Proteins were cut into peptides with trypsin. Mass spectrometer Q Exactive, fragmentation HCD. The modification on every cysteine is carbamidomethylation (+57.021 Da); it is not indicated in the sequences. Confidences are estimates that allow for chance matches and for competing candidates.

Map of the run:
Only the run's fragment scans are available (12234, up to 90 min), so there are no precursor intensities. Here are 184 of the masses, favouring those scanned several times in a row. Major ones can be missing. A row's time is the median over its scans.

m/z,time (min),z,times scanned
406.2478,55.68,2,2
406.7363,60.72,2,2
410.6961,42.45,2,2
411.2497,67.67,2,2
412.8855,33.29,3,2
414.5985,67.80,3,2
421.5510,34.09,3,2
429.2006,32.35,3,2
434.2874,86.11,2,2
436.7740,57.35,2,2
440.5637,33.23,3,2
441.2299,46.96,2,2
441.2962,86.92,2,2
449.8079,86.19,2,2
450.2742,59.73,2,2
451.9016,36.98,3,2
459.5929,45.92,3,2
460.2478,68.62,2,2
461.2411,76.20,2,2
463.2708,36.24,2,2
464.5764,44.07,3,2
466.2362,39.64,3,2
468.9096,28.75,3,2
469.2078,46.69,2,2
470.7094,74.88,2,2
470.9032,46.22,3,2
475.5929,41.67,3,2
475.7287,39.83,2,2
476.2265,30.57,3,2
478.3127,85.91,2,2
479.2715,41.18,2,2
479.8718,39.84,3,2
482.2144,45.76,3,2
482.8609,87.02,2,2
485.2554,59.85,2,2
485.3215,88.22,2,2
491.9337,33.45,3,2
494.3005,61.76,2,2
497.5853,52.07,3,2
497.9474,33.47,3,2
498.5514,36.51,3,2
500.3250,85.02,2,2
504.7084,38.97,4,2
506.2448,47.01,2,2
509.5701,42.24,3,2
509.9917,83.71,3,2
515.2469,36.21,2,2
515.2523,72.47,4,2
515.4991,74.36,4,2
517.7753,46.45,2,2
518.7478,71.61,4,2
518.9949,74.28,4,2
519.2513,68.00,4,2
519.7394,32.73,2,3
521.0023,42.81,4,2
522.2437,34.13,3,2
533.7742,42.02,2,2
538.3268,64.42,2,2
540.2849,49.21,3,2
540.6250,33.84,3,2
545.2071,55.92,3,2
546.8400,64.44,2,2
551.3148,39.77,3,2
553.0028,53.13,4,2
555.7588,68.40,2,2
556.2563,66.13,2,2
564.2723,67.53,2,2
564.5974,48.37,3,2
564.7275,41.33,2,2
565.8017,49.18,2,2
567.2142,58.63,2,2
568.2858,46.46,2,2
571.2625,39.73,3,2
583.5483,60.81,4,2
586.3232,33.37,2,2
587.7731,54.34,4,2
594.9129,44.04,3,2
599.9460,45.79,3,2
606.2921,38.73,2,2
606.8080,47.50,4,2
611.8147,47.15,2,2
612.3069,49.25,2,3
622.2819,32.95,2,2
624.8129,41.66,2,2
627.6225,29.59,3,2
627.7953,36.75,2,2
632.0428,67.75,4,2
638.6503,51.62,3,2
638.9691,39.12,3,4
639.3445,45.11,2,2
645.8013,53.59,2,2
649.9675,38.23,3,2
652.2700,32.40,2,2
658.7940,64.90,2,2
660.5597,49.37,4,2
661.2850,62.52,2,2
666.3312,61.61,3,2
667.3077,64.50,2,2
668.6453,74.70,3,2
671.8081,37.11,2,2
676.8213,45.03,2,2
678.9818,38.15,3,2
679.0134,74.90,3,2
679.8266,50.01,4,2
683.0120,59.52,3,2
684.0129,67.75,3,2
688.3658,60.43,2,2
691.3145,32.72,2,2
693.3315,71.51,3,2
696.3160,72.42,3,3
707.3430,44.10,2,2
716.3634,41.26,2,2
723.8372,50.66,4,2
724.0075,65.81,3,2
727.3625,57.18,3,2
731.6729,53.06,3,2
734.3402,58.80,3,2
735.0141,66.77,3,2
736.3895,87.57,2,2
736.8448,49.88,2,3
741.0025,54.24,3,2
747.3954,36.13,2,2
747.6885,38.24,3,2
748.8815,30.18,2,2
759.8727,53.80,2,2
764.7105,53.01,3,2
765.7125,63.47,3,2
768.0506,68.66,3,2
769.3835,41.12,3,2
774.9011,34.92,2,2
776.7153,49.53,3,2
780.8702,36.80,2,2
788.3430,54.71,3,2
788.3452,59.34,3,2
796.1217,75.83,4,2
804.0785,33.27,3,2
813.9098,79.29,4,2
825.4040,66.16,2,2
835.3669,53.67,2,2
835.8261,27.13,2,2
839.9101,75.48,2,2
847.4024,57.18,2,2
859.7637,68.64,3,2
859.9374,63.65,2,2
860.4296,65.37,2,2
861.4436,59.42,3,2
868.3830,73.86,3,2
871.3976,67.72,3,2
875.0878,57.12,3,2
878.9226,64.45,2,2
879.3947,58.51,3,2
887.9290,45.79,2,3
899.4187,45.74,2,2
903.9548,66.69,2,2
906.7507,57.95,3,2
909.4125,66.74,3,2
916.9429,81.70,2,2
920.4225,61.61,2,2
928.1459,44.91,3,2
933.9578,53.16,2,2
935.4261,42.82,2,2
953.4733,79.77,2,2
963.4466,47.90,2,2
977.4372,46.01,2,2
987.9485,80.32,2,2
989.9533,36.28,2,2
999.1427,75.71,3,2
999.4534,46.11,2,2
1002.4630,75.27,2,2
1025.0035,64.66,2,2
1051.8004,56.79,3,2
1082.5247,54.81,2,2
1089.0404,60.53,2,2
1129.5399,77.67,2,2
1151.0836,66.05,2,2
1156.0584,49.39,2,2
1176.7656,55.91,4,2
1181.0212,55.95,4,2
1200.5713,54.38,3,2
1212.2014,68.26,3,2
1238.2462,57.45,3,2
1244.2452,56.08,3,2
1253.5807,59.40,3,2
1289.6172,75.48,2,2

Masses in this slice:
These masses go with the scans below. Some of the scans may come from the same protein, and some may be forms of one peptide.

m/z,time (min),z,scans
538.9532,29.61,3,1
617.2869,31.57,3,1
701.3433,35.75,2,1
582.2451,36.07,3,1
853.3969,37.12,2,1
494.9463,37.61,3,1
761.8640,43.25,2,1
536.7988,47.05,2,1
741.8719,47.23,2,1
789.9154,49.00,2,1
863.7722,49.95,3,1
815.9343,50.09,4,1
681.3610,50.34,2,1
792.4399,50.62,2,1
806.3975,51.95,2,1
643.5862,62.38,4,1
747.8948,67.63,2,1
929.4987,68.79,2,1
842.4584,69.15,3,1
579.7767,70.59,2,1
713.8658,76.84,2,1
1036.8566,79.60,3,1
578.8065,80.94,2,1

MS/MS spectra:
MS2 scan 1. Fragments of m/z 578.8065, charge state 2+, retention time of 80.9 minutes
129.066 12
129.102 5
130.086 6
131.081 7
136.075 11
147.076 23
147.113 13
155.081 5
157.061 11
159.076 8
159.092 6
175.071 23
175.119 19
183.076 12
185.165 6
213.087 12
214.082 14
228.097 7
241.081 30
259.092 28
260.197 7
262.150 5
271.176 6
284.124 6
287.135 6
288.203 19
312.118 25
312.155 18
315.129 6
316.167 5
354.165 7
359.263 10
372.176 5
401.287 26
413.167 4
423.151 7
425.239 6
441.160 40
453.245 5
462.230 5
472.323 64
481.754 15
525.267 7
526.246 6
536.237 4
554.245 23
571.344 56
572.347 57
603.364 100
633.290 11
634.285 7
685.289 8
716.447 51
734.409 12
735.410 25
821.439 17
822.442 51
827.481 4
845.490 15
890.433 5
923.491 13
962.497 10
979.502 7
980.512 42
Annotation:
175.119: y1
288.203: y2
401.287: y3
472.323: y4
603.364: y5
716.447: y6
845.490: y7
183.076: b2
312.118: b3
441.160: b4
554.245: b5
685.289: b6
271.176: y2-NH3
827.481: y7-H2O
423.151: b4-H2O
536.237: b5-H2O
155.081: a2
284.124: a3
413.167: a4
241.081: int EE-H2O
259.092: int EE
316.167: int LMA
354.165: int EEL-H2O
372.176: int EEL
Match: [Gln->pyro-Glu]-QAEELMALLR (0.99)
Probable second peptide in the scan: SSGTSYPDVLK (2+, m/z 577.29): y1 147.113, b2 175.071, y2 260.197, y3 359.263, y5 571.344, y6 734.409, y7 821.439, y9 979.502

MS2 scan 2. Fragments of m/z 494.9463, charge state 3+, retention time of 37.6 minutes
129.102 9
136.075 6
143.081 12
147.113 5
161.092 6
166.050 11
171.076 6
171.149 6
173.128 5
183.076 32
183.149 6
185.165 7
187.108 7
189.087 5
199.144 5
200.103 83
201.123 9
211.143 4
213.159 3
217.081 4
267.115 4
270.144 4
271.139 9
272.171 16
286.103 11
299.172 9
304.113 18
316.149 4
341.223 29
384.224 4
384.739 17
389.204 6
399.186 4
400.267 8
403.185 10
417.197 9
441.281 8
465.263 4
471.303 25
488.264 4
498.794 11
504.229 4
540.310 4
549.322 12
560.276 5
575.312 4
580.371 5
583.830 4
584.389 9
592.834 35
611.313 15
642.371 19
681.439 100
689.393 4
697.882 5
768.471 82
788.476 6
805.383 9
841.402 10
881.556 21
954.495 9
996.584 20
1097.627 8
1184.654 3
Annotation:
272.171: y2
400.267: y3
471.303: y4
584.389: y5
681.439: y6
341.223: y6++
768.471: y7
384.739: y7++
881.556: y8
441.281: y8++
996.584: y9
498.794: y9++
1097.627: y10
549.322: y10++
1184.654: y11
592.834: y11++
642.371: y12++
200.103: b2
299.172: b3
540.310: y10-H2O++
583.830: y11-H2O++
697.882: y13-NH3++
183.076: b2-NH3
161.092: int ST-CO
171.076: int ST-H2O
173.128: int IS-CO
183.149: int PI-CO
187.108: int VS
189.087: int ST
201.123: int IS
211.143: int PI
217.081: int TD
286.103: int STD-H2O
304.113: int STD
316.149: int DIS
403.185: int VSTD
417.197: int STDI
Match: AQVSTDISPIAKPR (0.99)

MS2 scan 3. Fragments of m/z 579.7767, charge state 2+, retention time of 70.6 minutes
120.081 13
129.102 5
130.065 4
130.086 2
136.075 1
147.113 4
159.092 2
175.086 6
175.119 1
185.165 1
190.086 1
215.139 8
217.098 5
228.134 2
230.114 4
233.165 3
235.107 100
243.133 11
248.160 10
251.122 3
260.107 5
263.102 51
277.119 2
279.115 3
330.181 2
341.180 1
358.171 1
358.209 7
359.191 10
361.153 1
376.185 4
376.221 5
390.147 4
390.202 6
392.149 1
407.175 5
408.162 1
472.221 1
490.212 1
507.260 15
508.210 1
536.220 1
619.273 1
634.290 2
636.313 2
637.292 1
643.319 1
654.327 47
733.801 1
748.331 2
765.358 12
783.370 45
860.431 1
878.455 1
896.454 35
Annotation:
147.113: y1
248.160: y2
376.221: y3
507.260: y4
654.327: y5
783.370: y6
896.454: y7
263.102: b2
376.185: b3
129.102: y1-H2O
130.086: y1-NH3
358.209: y3-H2O
359.191: y3-NH3
636.313: y5-H2O
765.358: y6-H2O
634.290: b5-H2O
235.107: a2
215.139: int LE-CO
230.114: int QT
243.133: int LE
251.122: int FM-CO
260.107: int MQ
277.119: int EF
279.115: int FM
361.153: int MQT
390.202: int FLE
407.175: int FMQ
536.220: int EFMQ
120.081: imm(F)
Match: DFLEFMQTK (0.99)

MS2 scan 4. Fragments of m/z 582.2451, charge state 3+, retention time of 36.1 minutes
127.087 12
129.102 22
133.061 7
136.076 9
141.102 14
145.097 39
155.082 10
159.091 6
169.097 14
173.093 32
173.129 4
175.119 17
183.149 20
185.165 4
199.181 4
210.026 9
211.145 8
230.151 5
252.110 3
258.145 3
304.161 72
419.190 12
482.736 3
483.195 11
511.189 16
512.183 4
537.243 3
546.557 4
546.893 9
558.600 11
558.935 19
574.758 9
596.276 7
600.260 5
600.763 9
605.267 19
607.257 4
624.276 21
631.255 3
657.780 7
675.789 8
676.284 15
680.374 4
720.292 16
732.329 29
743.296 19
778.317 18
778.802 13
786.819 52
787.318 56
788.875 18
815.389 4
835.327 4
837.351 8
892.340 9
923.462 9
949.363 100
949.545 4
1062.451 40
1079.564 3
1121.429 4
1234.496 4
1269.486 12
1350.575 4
Annotation:
175.119: y1
304.161: y2
419.190: y3
605.267: y4
720.292: y5
835.327: y6
892.340: y7
949.363: y8
1062.451: y9
600.260: y10++
743.296: y13++
786.819: y14++
837.351: y15++
173.093: b2
778.317: y14-NH3++
155.082: b2-H2O
145.097: a2
252.110: int NH
159.091: imm(W)
787.318: y14++ iso1
Match: ATSGDNHLGGDDWDER (0.99)

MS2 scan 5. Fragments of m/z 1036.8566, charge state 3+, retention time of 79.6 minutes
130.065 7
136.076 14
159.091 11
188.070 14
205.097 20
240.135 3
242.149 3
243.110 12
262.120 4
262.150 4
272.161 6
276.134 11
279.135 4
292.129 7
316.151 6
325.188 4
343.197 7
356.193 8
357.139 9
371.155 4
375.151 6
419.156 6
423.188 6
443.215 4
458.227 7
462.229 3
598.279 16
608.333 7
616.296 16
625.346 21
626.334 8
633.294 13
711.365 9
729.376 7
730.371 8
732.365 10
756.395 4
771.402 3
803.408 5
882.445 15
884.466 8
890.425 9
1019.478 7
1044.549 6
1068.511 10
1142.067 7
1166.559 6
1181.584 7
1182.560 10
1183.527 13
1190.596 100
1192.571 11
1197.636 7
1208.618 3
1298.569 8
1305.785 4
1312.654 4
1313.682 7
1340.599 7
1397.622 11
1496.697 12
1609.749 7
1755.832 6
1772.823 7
Annotation:
625.346: y5
882.445: y8
1068.511: y10
1183.527: y11
1298.569: y12
1397.622: y13
1496.697: y14
1772.823: y16
1142.067: y22++
1190.596: y23++
375.151: b4
616.296: b7
729.376: b8
1755.832: y16-NH3
1181.584: y23-H2O++
357.139: b4-H2O
598.279: b7-H2O
711.365: b8-H2O
242.149: int IAG
272.161: int SAI
325.188: int PGIG
343.197: int SAIA
136.076: imm(Y)
Match: TDSAIAGLPPGIGSVYIVVDDADAADALHER (0.90)

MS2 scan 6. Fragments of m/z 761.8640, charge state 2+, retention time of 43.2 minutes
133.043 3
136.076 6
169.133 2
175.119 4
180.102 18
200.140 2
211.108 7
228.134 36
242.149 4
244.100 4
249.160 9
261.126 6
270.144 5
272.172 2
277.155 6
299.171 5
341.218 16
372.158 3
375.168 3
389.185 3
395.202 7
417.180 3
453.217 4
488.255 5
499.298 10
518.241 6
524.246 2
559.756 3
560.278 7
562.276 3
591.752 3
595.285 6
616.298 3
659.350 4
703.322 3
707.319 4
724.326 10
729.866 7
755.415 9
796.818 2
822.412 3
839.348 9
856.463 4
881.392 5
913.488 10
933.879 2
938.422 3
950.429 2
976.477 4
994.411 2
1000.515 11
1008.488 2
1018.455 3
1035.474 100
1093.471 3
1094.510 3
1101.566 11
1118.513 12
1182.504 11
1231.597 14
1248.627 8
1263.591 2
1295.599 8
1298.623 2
Annotation:
175.119: y1
395.202: y3
524.246: y4
595.285: y5
724.326: y6
839.348: y7
938.422: y8
1035.474: y9
518.241: y9++
1182.504: y10
591.752: y10++
1295.599: y11
228.134: b2
341.218: b3
488.255: b4
1018.455: y9-NH3
1118.513: y10-CH4SO
559.756: y10-CH4SO++
1231.597: y11-CH4SO
703.322: y12-H2O++
211.108: b2-NH3
200.140: a2
729.866: p-CH4SO++
242.149: int QI
261.126: int IM[Oxidation]
389.185: int QIM[Oxidation]
136.076: imm(Y)
Match: VQIM[Oxidation]PVDEAEGYR (0.99)

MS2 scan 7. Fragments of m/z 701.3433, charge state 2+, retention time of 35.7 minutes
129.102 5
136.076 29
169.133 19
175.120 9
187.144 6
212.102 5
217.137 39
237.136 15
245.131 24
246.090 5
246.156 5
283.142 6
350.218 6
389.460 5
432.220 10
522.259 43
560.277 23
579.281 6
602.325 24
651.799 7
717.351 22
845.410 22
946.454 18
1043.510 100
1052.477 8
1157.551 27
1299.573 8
Annotation:
175.120: y1
432.220: y3
602.325: y5
717.351: y6
845.410: y7
946.454: y8
1043.510: y9
522.259: y9++
1157.551: y10
579.281: y10++
245.131: b2
217.137: a2
212.102: int NP
246.090: int MN
Match: IMNPTQDAVEQR (0.99)

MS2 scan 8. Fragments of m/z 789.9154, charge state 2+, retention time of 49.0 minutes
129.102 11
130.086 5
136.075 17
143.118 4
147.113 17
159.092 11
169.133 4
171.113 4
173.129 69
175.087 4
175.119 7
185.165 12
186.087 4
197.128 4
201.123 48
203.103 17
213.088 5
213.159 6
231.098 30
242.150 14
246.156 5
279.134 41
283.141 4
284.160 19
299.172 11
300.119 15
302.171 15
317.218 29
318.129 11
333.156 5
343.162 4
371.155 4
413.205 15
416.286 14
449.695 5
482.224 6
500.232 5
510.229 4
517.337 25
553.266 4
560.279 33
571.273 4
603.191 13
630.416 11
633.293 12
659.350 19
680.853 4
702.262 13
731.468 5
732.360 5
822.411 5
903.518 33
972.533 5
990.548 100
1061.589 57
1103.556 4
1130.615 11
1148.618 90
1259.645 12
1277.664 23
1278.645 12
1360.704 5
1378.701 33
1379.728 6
Annotation:
147.113: y1
317.218: y3
416.286: y4
517.337: y5
630.416: y6
731.468: y7
903.518: y9
990.548: y10
1061.589: y11
1148.618: y12
1277.664: y13
1378.701: y14
201.123: b2
302.171: b3
129.102: y1-H2O
130.086: y1-NH3
972.533: y10-H2O
1130.615: y12-H2O
1259.645: y13-H2O
1360.704: y14-H2O
680.853: y14-H2O++
284.160: b3-H2O
413.205: b4-H2O
500.232: b5-H2O
571.273: b6-H2O
173.129: a2
143.118: int GI-CO
171.113: int GI
203.103: int TE-CO
213.088: int TE-H2O
231.098: int TE
300.119: int TES-H2O
318.129: int TES
Match: SITESASDGTLTVGIK (0.99)

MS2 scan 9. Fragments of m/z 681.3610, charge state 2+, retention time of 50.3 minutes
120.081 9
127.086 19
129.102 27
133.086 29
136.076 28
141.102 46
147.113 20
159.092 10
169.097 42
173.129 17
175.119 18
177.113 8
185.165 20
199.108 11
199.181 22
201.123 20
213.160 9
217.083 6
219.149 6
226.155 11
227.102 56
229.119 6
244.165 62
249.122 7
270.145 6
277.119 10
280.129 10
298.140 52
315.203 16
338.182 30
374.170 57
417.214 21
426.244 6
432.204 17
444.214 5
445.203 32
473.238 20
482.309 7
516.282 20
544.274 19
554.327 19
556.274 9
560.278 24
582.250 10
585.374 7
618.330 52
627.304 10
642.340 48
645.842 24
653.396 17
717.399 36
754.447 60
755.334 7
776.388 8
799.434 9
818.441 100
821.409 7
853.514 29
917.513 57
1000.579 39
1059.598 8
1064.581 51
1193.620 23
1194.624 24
Annotation:
147.113: y1
244.165: y2
315.203: y3
618.330: y6
717.399: y7
818.441: y8
917.513: y9
1064.581: y10
1193.620: y11
645.842: y12++
169.097: b2
298.140: b3
445.203: b4
544.274: b5
129.102: y1-H2O
226.155: y2-H2O
554.327: y6-CH4SO
653.396: y7-CH4SO
754.447: y8-CH4SO
853.514: y9-CH4SO
1000.579: y10-CH4SO
280.129: b3-H2O
141.102: a2
270.145: a3
417.214: a4
516.282: a5
173.129: int VT-CO
199.108: int PE-CO
201.123: int VT
227.102: int PE
249.122: int EF-CO
277.119: int EF
374.170: int PEF
473.238: int PEFV
120.081: imm(F)
1194.624: y11 iso1
Match: APEFVTVGM[Oxidation]VAPK (0.99)

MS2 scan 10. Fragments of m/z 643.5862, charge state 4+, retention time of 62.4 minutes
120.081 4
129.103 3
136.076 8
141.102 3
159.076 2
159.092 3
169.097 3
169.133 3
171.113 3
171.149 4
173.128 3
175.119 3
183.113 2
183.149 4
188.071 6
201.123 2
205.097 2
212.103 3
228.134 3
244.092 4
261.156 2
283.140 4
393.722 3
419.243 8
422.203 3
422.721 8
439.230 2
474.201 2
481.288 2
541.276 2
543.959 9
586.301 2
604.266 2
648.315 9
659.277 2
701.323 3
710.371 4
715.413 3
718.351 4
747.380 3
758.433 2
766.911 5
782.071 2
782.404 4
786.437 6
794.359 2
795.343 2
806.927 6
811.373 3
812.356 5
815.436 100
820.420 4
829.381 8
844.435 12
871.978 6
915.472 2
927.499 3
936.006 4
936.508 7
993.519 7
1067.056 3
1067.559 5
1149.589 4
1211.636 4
Annotation:
175.119: y1
419.243: y3
648.315: y5
747.380: y6
844.435: y7
422.721: y7++
915.472: y8
1149.589: y10
710.371: y12++
766.911: y13++
815.436: y14++
543.959: y14+++
871.978: y15++
936.006: y16++
993.519: y17++
1067.056: y18++
782.071: y20+++
171.113: b2
228.134: b3
439.230: b5
586.301: b6
701.323: b7
829.381: b8
806.927: y14-NH3++
927.499: y16-NH3++
422.203: b5-NH3
811.373: b8-H2O
812.356: b8-NH3
820.420: b15-NH3++
141.102: int AP-CO
169.097: int AP
212.103: int PN
244.092: int DQ
474.201: int PNFD
481.288: int PINR
120.081: imm(F)
782.404: y20+++ iso1
936.508: y16++ iso1
1067.559: y18++ iso1
Match: LGGPNFDQIPINRPHAPVNDMLR (0.99)

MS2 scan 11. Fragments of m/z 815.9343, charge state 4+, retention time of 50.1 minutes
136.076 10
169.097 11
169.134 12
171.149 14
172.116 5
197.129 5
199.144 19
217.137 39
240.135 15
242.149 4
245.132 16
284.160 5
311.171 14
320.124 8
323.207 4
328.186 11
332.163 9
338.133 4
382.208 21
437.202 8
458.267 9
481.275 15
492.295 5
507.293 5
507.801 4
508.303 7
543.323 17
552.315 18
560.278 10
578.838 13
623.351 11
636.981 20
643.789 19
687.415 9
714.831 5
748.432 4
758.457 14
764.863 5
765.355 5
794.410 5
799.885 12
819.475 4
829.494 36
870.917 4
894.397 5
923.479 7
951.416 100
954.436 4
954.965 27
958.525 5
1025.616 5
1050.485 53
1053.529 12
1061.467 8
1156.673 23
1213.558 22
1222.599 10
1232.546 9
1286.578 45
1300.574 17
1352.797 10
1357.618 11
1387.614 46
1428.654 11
Annotation:
1061.467: y10
1286.578: y12
643.789: y12++
1357.618: y13
1428.654: y14
714.831: y14++
799.885: y16++
870.917: y18++
954.965: y20++
636.981: y20+++
199.144: b2
328.186: b3
458.267: b9++
507.801: b10++
543.323: b11++
1156.673: b12
578.838: b12++
1352.797: b14
171.149: a2
240.135: int AAP
242.149: int VAA
311.171: int PAAA
323.207: int PPK
382.208: int PAAAA
481.275: int PAAAAV
507.293: int PAPVAA
Match: VVEPPKPAPVAAPVPAAAAVAAPQSGDTHM[Oxidation]QAAK (0.90)

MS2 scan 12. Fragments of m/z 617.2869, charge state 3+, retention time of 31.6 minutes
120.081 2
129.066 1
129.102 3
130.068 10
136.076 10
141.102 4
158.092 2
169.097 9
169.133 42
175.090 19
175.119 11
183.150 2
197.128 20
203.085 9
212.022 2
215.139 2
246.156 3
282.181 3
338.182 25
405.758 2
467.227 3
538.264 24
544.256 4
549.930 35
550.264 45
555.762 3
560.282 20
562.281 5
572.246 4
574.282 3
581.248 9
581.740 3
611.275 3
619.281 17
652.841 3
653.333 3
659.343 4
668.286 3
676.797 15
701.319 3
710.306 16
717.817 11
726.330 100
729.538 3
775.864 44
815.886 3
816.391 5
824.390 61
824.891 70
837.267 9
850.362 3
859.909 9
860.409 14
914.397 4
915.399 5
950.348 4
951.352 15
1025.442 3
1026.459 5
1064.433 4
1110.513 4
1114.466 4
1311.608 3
Annotation:
175.119: y1
338.182: y2
467.227: y3
538.264: y4
710.306: y6
619.281: y10++
676.797: y11++
726.330: y12++
775.864: y13++
824.390: y14++
549.930: y14+++
859.909: y15++
203.085: b2
158.092: y1-NH3
1064.433: y9-NH3
668.286: y11-NH3++
717.817: y12-NH3++
175.090: a2
141.102: int AP-CO
169.097: int AP
169.133: int PV-CO
197.128: int PV
136.076: imm(Y)
550.264: y14+++ iso1
824.891: y14++ iso1
860.409: y15++ iso1
Match: MAPVVDRQNEGDAEYR (0.99)

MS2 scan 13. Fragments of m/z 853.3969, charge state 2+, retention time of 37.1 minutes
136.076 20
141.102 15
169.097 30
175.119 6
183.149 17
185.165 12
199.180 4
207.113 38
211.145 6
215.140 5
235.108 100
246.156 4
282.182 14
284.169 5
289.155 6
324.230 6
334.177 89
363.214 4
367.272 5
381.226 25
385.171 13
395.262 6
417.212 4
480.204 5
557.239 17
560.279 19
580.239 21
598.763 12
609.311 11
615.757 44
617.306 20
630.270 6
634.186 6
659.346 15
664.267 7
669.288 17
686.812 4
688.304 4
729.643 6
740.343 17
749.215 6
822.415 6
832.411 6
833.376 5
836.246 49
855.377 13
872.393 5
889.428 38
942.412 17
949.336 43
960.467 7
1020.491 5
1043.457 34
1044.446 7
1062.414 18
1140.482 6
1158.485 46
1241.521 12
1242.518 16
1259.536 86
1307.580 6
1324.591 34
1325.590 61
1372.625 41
Annotation:
284.169: y2
381.226: y3
609.311: y5
855.377: y7
942.412: y8
1043.457: y9
1158.485: y10
1259.536: y11
630.270: y11++
1372.625: y12
686.812: y12++
235.108: b2
334.177: b3
363.214: y3-H2O
1140.482: y10-H2O
1241.521: y11-H2O
1242.518: y11-NH3
207.113: a2
215.140: int IT
136.076: imm(Y)
Match: AYVITDTSDMNNPHK (0.99)

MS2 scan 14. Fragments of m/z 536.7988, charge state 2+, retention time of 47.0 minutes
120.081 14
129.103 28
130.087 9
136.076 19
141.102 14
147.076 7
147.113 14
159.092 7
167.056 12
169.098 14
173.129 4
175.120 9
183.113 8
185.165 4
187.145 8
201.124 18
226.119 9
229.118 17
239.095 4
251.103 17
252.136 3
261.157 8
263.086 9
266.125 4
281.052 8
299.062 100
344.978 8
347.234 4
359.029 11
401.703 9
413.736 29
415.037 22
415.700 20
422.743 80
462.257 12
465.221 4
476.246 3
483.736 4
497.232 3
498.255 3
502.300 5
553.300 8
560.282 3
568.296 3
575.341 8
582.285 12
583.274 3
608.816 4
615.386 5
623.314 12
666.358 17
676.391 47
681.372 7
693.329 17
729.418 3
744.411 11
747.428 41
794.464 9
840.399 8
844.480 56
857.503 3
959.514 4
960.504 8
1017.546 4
Annotation:
147.113: y1
347.234: y3
462.257: y4
575.341: y5
676.391: y6
747.428: y7
844.480: y8
422.743: y8++
959.514: y9
229.118: b2
498.255: b5
129.103: y1-H2O
130.087: y1-NH3
729.418: y7-H2O
413.736: y8-H2O++
201.124: a2
Match: IDPATIDSLK (0.99)

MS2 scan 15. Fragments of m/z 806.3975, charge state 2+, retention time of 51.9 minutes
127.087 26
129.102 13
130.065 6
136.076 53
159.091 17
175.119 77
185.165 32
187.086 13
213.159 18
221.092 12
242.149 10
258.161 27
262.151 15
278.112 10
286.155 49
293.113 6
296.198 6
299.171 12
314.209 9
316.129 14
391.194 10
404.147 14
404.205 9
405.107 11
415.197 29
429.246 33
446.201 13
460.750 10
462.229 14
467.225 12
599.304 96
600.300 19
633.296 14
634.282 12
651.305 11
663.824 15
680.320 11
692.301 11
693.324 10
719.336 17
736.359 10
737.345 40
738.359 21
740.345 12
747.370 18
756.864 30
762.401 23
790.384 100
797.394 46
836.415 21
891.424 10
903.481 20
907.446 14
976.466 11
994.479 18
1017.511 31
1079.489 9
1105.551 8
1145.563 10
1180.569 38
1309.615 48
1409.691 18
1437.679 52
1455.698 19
Annotation:
175.119: y1
467.225: y3
404.205: y6++
460.750: y7++
599.304: y9++
663.824: y10++
756.864: y11++
286.155: b2
415.197: b3
692.301: b5
1145.563: b9
1437.679: b11
719.336: b11++
693.324: y5-NH3
790.384: y6-NH3
1017.511: y8-NH3
1180.569: y9-NH3
1309.615: y10-NH3
258.161: a2
1409.691: a11
797.394: p-H2O++
278.112: int YN
293.113: int EY
316.129: int WE
391.194: int YNL
633.296: int PSRYE
136.076: imm(Y)
159.091: imm(W)
Match: VWEYNLPSRYER (0.99)

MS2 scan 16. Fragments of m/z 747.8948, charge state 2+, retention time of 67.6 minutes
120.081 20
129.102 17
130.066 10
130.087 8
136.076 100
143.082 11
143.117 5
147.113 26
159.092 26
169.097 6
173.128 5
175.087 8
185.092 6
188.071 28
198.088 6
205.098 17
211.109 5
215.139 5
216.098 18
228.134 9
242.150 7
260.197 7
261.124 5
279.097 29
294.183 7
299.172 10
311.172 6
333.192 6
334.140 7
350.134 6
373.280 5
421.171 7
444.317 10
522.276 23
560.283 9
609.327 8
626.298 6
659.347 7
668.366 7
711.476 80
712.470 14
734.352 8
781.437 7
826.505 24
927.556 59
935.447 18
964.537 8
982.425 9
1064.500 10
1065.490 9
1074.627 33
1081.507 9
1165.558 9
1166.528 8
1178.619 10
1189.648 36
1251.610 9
Annotation:
147.113: y1
260.197: y2
373.280: y3
444.317: y4
711.476: y7
826.505: y8
927.556: y9
1074.627: y10
1189.648: y11
143.082: b2
421.171: b4
129.102: y1-H2O
130.087: y1-NH3
169.097: int PA
242.150: int AVA
279.097: int YD
350.134: int AYD
120.081: imm(F)
136.076: imm(Y)
Match: AAYDFTDPAVAIIK (0.99)

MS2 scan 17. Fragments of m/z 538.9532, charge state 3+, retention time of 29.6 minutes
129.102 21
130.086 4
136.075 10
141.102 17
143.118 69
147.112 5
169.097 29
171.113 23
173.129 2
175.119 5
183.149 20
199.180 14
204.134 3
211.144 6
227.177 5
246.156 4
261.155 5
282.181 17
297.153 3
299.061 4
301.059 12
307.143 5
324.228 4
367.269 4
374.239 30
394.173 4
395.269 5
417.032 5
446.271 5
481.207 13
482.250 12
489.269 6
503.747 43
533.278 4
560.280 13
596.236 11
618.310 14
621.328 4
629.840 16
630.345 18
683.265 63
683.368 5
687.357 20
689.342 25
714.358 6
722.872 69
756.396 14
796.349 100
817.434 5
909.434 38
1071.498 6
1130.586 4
Annotation:
147.112: y1
204.134: y2
261.155: y3
374.239: y4
489.269: y5
618.310: y6
689.342: y7
817.434: y8
1130.586: y11
629.840: y12++
687.357: y13++
722.872: y14++
482.250: y14+++
171.113: b2
129.102: y1-H2O
130.086: y1-NH3
621.328: y12-NH3++
714.358: y14-NH3++
143.118: a2
533.278: p-NH3+++
630.345: y12++ iso1
Match: GIADKAQNKAEDLGGK (0.99)

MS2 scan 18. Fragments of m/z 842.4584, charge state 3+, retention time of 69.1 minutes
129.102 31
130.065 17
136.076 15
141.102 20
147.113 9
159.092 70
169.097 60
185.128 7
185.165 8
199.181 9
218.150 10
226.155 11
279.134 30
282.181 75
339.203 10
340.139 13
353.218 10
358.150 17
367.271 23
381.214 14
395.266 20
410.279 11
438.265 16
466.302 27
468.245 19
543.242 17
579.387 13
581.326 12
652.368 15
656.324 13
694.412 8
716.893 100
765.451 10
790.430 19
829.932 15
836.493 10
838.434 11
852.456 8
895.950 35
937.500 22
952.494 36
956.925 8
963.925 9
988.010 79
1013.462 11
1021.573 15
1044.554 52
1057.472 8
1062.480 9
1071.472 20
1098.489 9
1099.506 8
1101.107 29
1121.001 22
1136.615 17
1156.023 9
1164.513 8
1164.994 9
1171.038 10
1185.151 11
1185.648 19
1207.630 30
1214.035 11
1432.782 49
Annotation:
147.113: y1
218.150: y2
381.214: y3
468.245: y4
581.326: y5
652.368: y6
765.451: y7
836.493: y8
1021.573: y10
1207.630: y12
1432.782: y14
716.893: y14++
838.434: y16++
895.950: y17++
952.494: y18++
988.010: y19++
1044.554: y20++
1101.107: y21++
1136.615: y22++
1185.151: y23++
790.430: y23+++
937.500: b19++
829.932: y16-NH3++
129.102: a2
226.155: a3
141.102: int PA-CO
169.097: int PA
185.128: int AL
282.181: int PAL
395.266: int PALI
466.302: int PALIA
579.387: int PALIAI
136.076: imm(Y)
1185.648: y23++ iso1
Match: GVPALIAIDQDPKGEGQALALSYAK (0.99)

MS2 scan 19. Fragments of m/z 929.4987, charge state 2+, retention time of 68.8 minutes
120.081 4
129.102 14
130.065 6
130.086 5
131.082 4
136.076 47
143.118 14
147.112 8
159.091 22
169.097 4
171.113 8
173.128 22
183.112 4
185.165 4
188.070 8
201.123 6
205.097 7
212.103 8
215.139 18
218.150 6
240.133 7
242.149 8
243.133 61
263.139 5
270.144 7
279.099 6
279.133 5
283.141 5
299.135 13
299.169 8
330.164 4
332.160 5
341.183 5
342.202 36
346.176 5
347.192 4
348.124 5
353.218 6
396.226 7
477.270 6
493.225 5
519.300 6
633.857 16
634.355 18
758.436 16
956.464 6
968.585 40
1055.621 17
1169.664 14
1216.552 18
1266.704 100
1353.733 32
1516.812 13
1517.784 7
Annotation:
147.112: y1
218.150: y2
347.192: y3
758.436: y8
968.585: y10
1055.621: y11
1169.664: y12
1266.704: y13
633.857: y13++
1353.733: y14
1516.812: y15
243.133: b2
342.202: b3
129.102: y1-H2O
130.086: y1-NH3
201.123: y2-NH3
330.164: y3-NH3
519.300: y11-H2O++
215.139: a2
143.118: int LG-CO
171.113: int LG
212.103: int PN
242.149: int GAL
263.139: int VY
299.135: int SPN
299.169: int LGGA
396.226: int PLGGA
136.076: imm(Y)
634.355: y13++ iso1
Match: LEVYSPNSPLGGALLEAK (0.99)

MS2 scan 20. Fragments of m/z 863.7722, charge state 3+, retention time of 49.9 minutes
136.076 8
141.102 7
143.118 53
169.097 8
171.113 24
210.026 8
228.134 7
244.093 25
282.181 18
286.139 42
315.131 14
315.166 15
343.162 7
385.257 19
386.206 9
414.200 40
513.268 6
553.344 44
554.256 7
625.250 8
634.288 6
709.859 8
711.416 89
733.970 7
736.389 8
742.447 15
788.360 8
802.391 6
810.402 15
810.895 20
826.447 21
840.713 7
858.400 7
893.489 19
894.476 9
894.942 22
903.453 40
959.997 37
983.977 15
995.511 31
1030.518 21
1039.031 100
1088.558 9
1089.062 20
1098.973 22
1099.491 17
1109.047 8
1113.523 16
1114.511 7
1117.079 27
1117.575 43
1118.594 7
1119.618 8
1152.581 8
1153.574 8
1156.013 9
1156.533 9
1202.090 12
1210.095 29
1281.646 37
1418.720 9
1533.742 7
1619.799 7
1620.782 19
Annotation:
385.257: y3
553.344: y5
711.416: y7
826.447: y8
1281.646: y13
1418.720: y14
709.859: y14++
1619.799: y16
810.402: y16++
903.453: y18++
959.997: y19++
995.511: y20++
1039.031: y21++
1088.558: y22++
1117.079: y23++
1152.581: y24++
1210.095: y25++
171.113: b2
286.139: b3
414.200: b5
513.268: b6
894.942: y18-NH3++
1030.518: y21-NH3++
1153.574: b13-H2O
143.118: a2
386.206: a5
141.102: int PA-CO
169.097: int PA
228.134: int NL
244.093: int DAG
282.181: int API
315.166: int AGVS
343.162: int NLD
1089.062: y22++ iso1
1117.575: y23++ iso1
Match: AVDAGVSAISVSNHGGNNLDGTPAPIR (0.99)

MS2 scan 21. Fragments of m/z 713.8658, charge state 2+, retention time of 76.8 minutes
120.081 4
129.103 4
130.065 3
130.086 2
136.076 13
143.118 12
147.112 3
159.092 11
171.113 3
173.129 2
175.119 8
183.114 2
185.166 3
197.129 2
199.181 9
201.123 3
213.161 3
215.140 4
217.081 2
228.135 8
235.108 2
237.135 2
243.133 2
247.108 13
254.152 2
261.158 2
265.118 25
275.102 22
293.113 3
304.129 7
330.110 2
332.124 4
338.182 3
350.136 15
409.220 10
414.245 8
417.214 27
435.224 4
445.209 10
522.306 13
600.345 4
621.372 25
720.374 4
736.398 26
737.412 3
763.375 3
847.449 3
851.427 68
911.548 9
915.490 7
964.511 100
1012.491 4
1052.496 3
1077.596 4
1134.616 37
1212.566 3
Annotation:
175.119: y1
338.182: y2
409.220: y3
522.306: y4
621.372: y5
736.398: y6
851.427: y7
964.511: y8
1077.596: y9
1134.616: y10
293.113: b2
350.136: b3
417.214: y7-H2O++
275.102: b2-H2O
332.124: b3-H2O
445.209: b4-H2O
265.118: a2
143.118: int GI-CO
171.113: int GI
185.166: int VL-CO
213.161: int VL
235.108: int AY
136.076: imm(Y)
Match: EYGIIDDVLAYR (0.99)

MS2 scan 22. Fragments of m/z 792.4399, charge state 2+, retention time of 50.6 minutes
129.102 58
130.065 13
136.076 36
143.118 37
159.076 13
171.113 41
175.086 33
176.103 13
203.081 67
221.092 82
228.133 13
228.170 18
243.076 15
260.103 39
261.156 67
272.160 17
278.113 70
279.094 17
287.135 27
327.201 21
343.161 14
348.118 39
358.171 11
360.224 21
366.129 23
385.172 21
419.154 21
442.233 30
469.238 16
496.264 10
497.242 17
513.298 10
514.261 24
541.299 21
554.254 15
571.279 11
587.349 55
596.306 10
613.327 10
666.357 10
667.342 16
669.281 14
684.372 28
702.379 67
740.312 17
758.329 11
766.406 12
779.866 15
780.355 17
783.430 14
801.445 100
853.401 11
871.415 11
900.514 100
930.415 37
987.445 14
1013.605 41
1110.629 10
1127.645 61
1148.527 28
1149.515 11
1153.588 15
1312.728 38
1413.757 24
Annotation:
261.156: y2
360.224: y3
587.349: y6
702.379: y7
801.445: y8
900.514: y9
1013.605: y10
1127.645: y11
1312.728: y13
1413.757: y14
171.113: b2
272.160: b3
571.279: b6
684.372: b7
783.430: b8
513.298: y5-NH3
1110.629: y11-NH3
554.254: b6-NH3
666.357: b7-H2O
667.342: b7-NH3
766.406: b8-NH3
143.118: a2
159.076: int TG
228.133: int NL
228.170: int VK
287.135: int TGQ
327.201: int NLV
343.161: int DGGL
Match: AVTGQNLVVDGGLVKN (0.99)

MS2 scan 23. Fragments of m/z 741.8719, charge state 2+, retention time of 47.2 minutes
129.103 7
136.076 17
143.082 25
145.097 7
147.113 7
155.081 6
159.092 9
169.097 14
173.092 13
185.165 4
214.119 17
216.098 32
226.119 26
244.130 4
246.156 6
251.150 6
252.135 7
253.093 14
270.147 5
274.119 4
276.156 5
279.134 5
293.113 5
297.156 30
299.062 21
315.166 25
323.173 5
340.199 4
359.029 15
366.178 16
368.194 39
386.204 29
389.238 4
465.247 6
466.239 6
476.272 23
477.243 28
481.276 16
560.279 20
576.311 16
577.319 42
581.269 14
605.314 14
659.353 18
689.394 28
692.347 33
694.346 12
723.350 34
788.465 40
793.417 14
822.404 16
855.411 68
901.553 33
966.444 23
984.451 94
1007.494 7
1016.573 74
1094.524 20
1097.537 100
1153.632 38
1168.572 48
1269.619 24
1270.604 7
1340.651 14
Annotation:
147.113: y1
276.156: y2
389.238: y3
476.272: y4
605.314: y5
692.347: y6
855.411: y7
984.451: y8
1097.537: y9
1168.572: y10
1269.619: y11
1340.651: y12
143.082: b2
214.119: b3
315.166: b4
386.204: b5
129.103: y1-H2O
966.444: y8-H2O
297.156: b4-H2O
368.194: b5-H2O
481.276: b6-H2O
145.097: int AT-CO
155.081: int AT-H2O
173.092: int AT
226.119: int AAT-H2O
244.130: int AAT
293.113: int EY
136.076: imm(Y)
Match: AAATAIEYSESLEK (0.99)

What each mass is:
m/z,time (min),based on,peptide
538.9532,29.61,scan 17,GIADKAQNKAEDLGGK
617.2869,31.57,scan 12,MAPVVDRQNEGDAEYR
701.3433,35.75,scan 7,IMNPTQDAVEQR
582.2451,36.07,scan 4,ATSGDNHLGGDDWDER
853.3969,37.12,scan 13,AYVITDTSDMNNPHK
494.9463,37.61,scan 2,AQVSTDISPIAKPR
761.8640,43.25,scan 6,VQIM[Oxidation]PVDEAEGYR
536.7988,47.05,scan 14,IDPATIDSLK
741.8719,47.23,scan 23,AAATAIEYSESLEK
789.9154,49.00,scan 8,SITESASDGTLTVGIK
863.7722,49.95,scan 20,AVDAGVSAISVSNHGGNNLDGTPAPIR
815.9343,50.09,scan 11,VVEPPKPAPVAAPVPAAAAVAAPQSGDTHM[Oxidation]QAAK
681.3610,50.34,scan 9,APEFVTVGM[Oxidation]VAPK
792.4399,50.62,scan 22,AVTGQNLVVDGGLVKN
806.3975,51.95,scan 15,VWEYNLPSRYER
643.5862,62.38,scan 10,LGGPNFDQIPINRPHAPVNDMLR
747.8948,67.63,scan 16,AAYDFTDPAVAIIK
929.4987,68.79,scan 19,LEVYSPNSPLGGALLEAK
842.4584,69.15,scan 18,GVPALIAIDQDPKGEGQALALSYAK
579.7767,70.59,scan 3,DFLEFMQTK
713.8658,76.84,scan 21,EYGIIDDVLAYR
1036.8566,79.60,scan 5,TDSAIAGLPPGIGSVYIVVDDADAADALHER
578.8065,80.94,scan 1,[Gln->pyro-Glu]-QAEELMALLR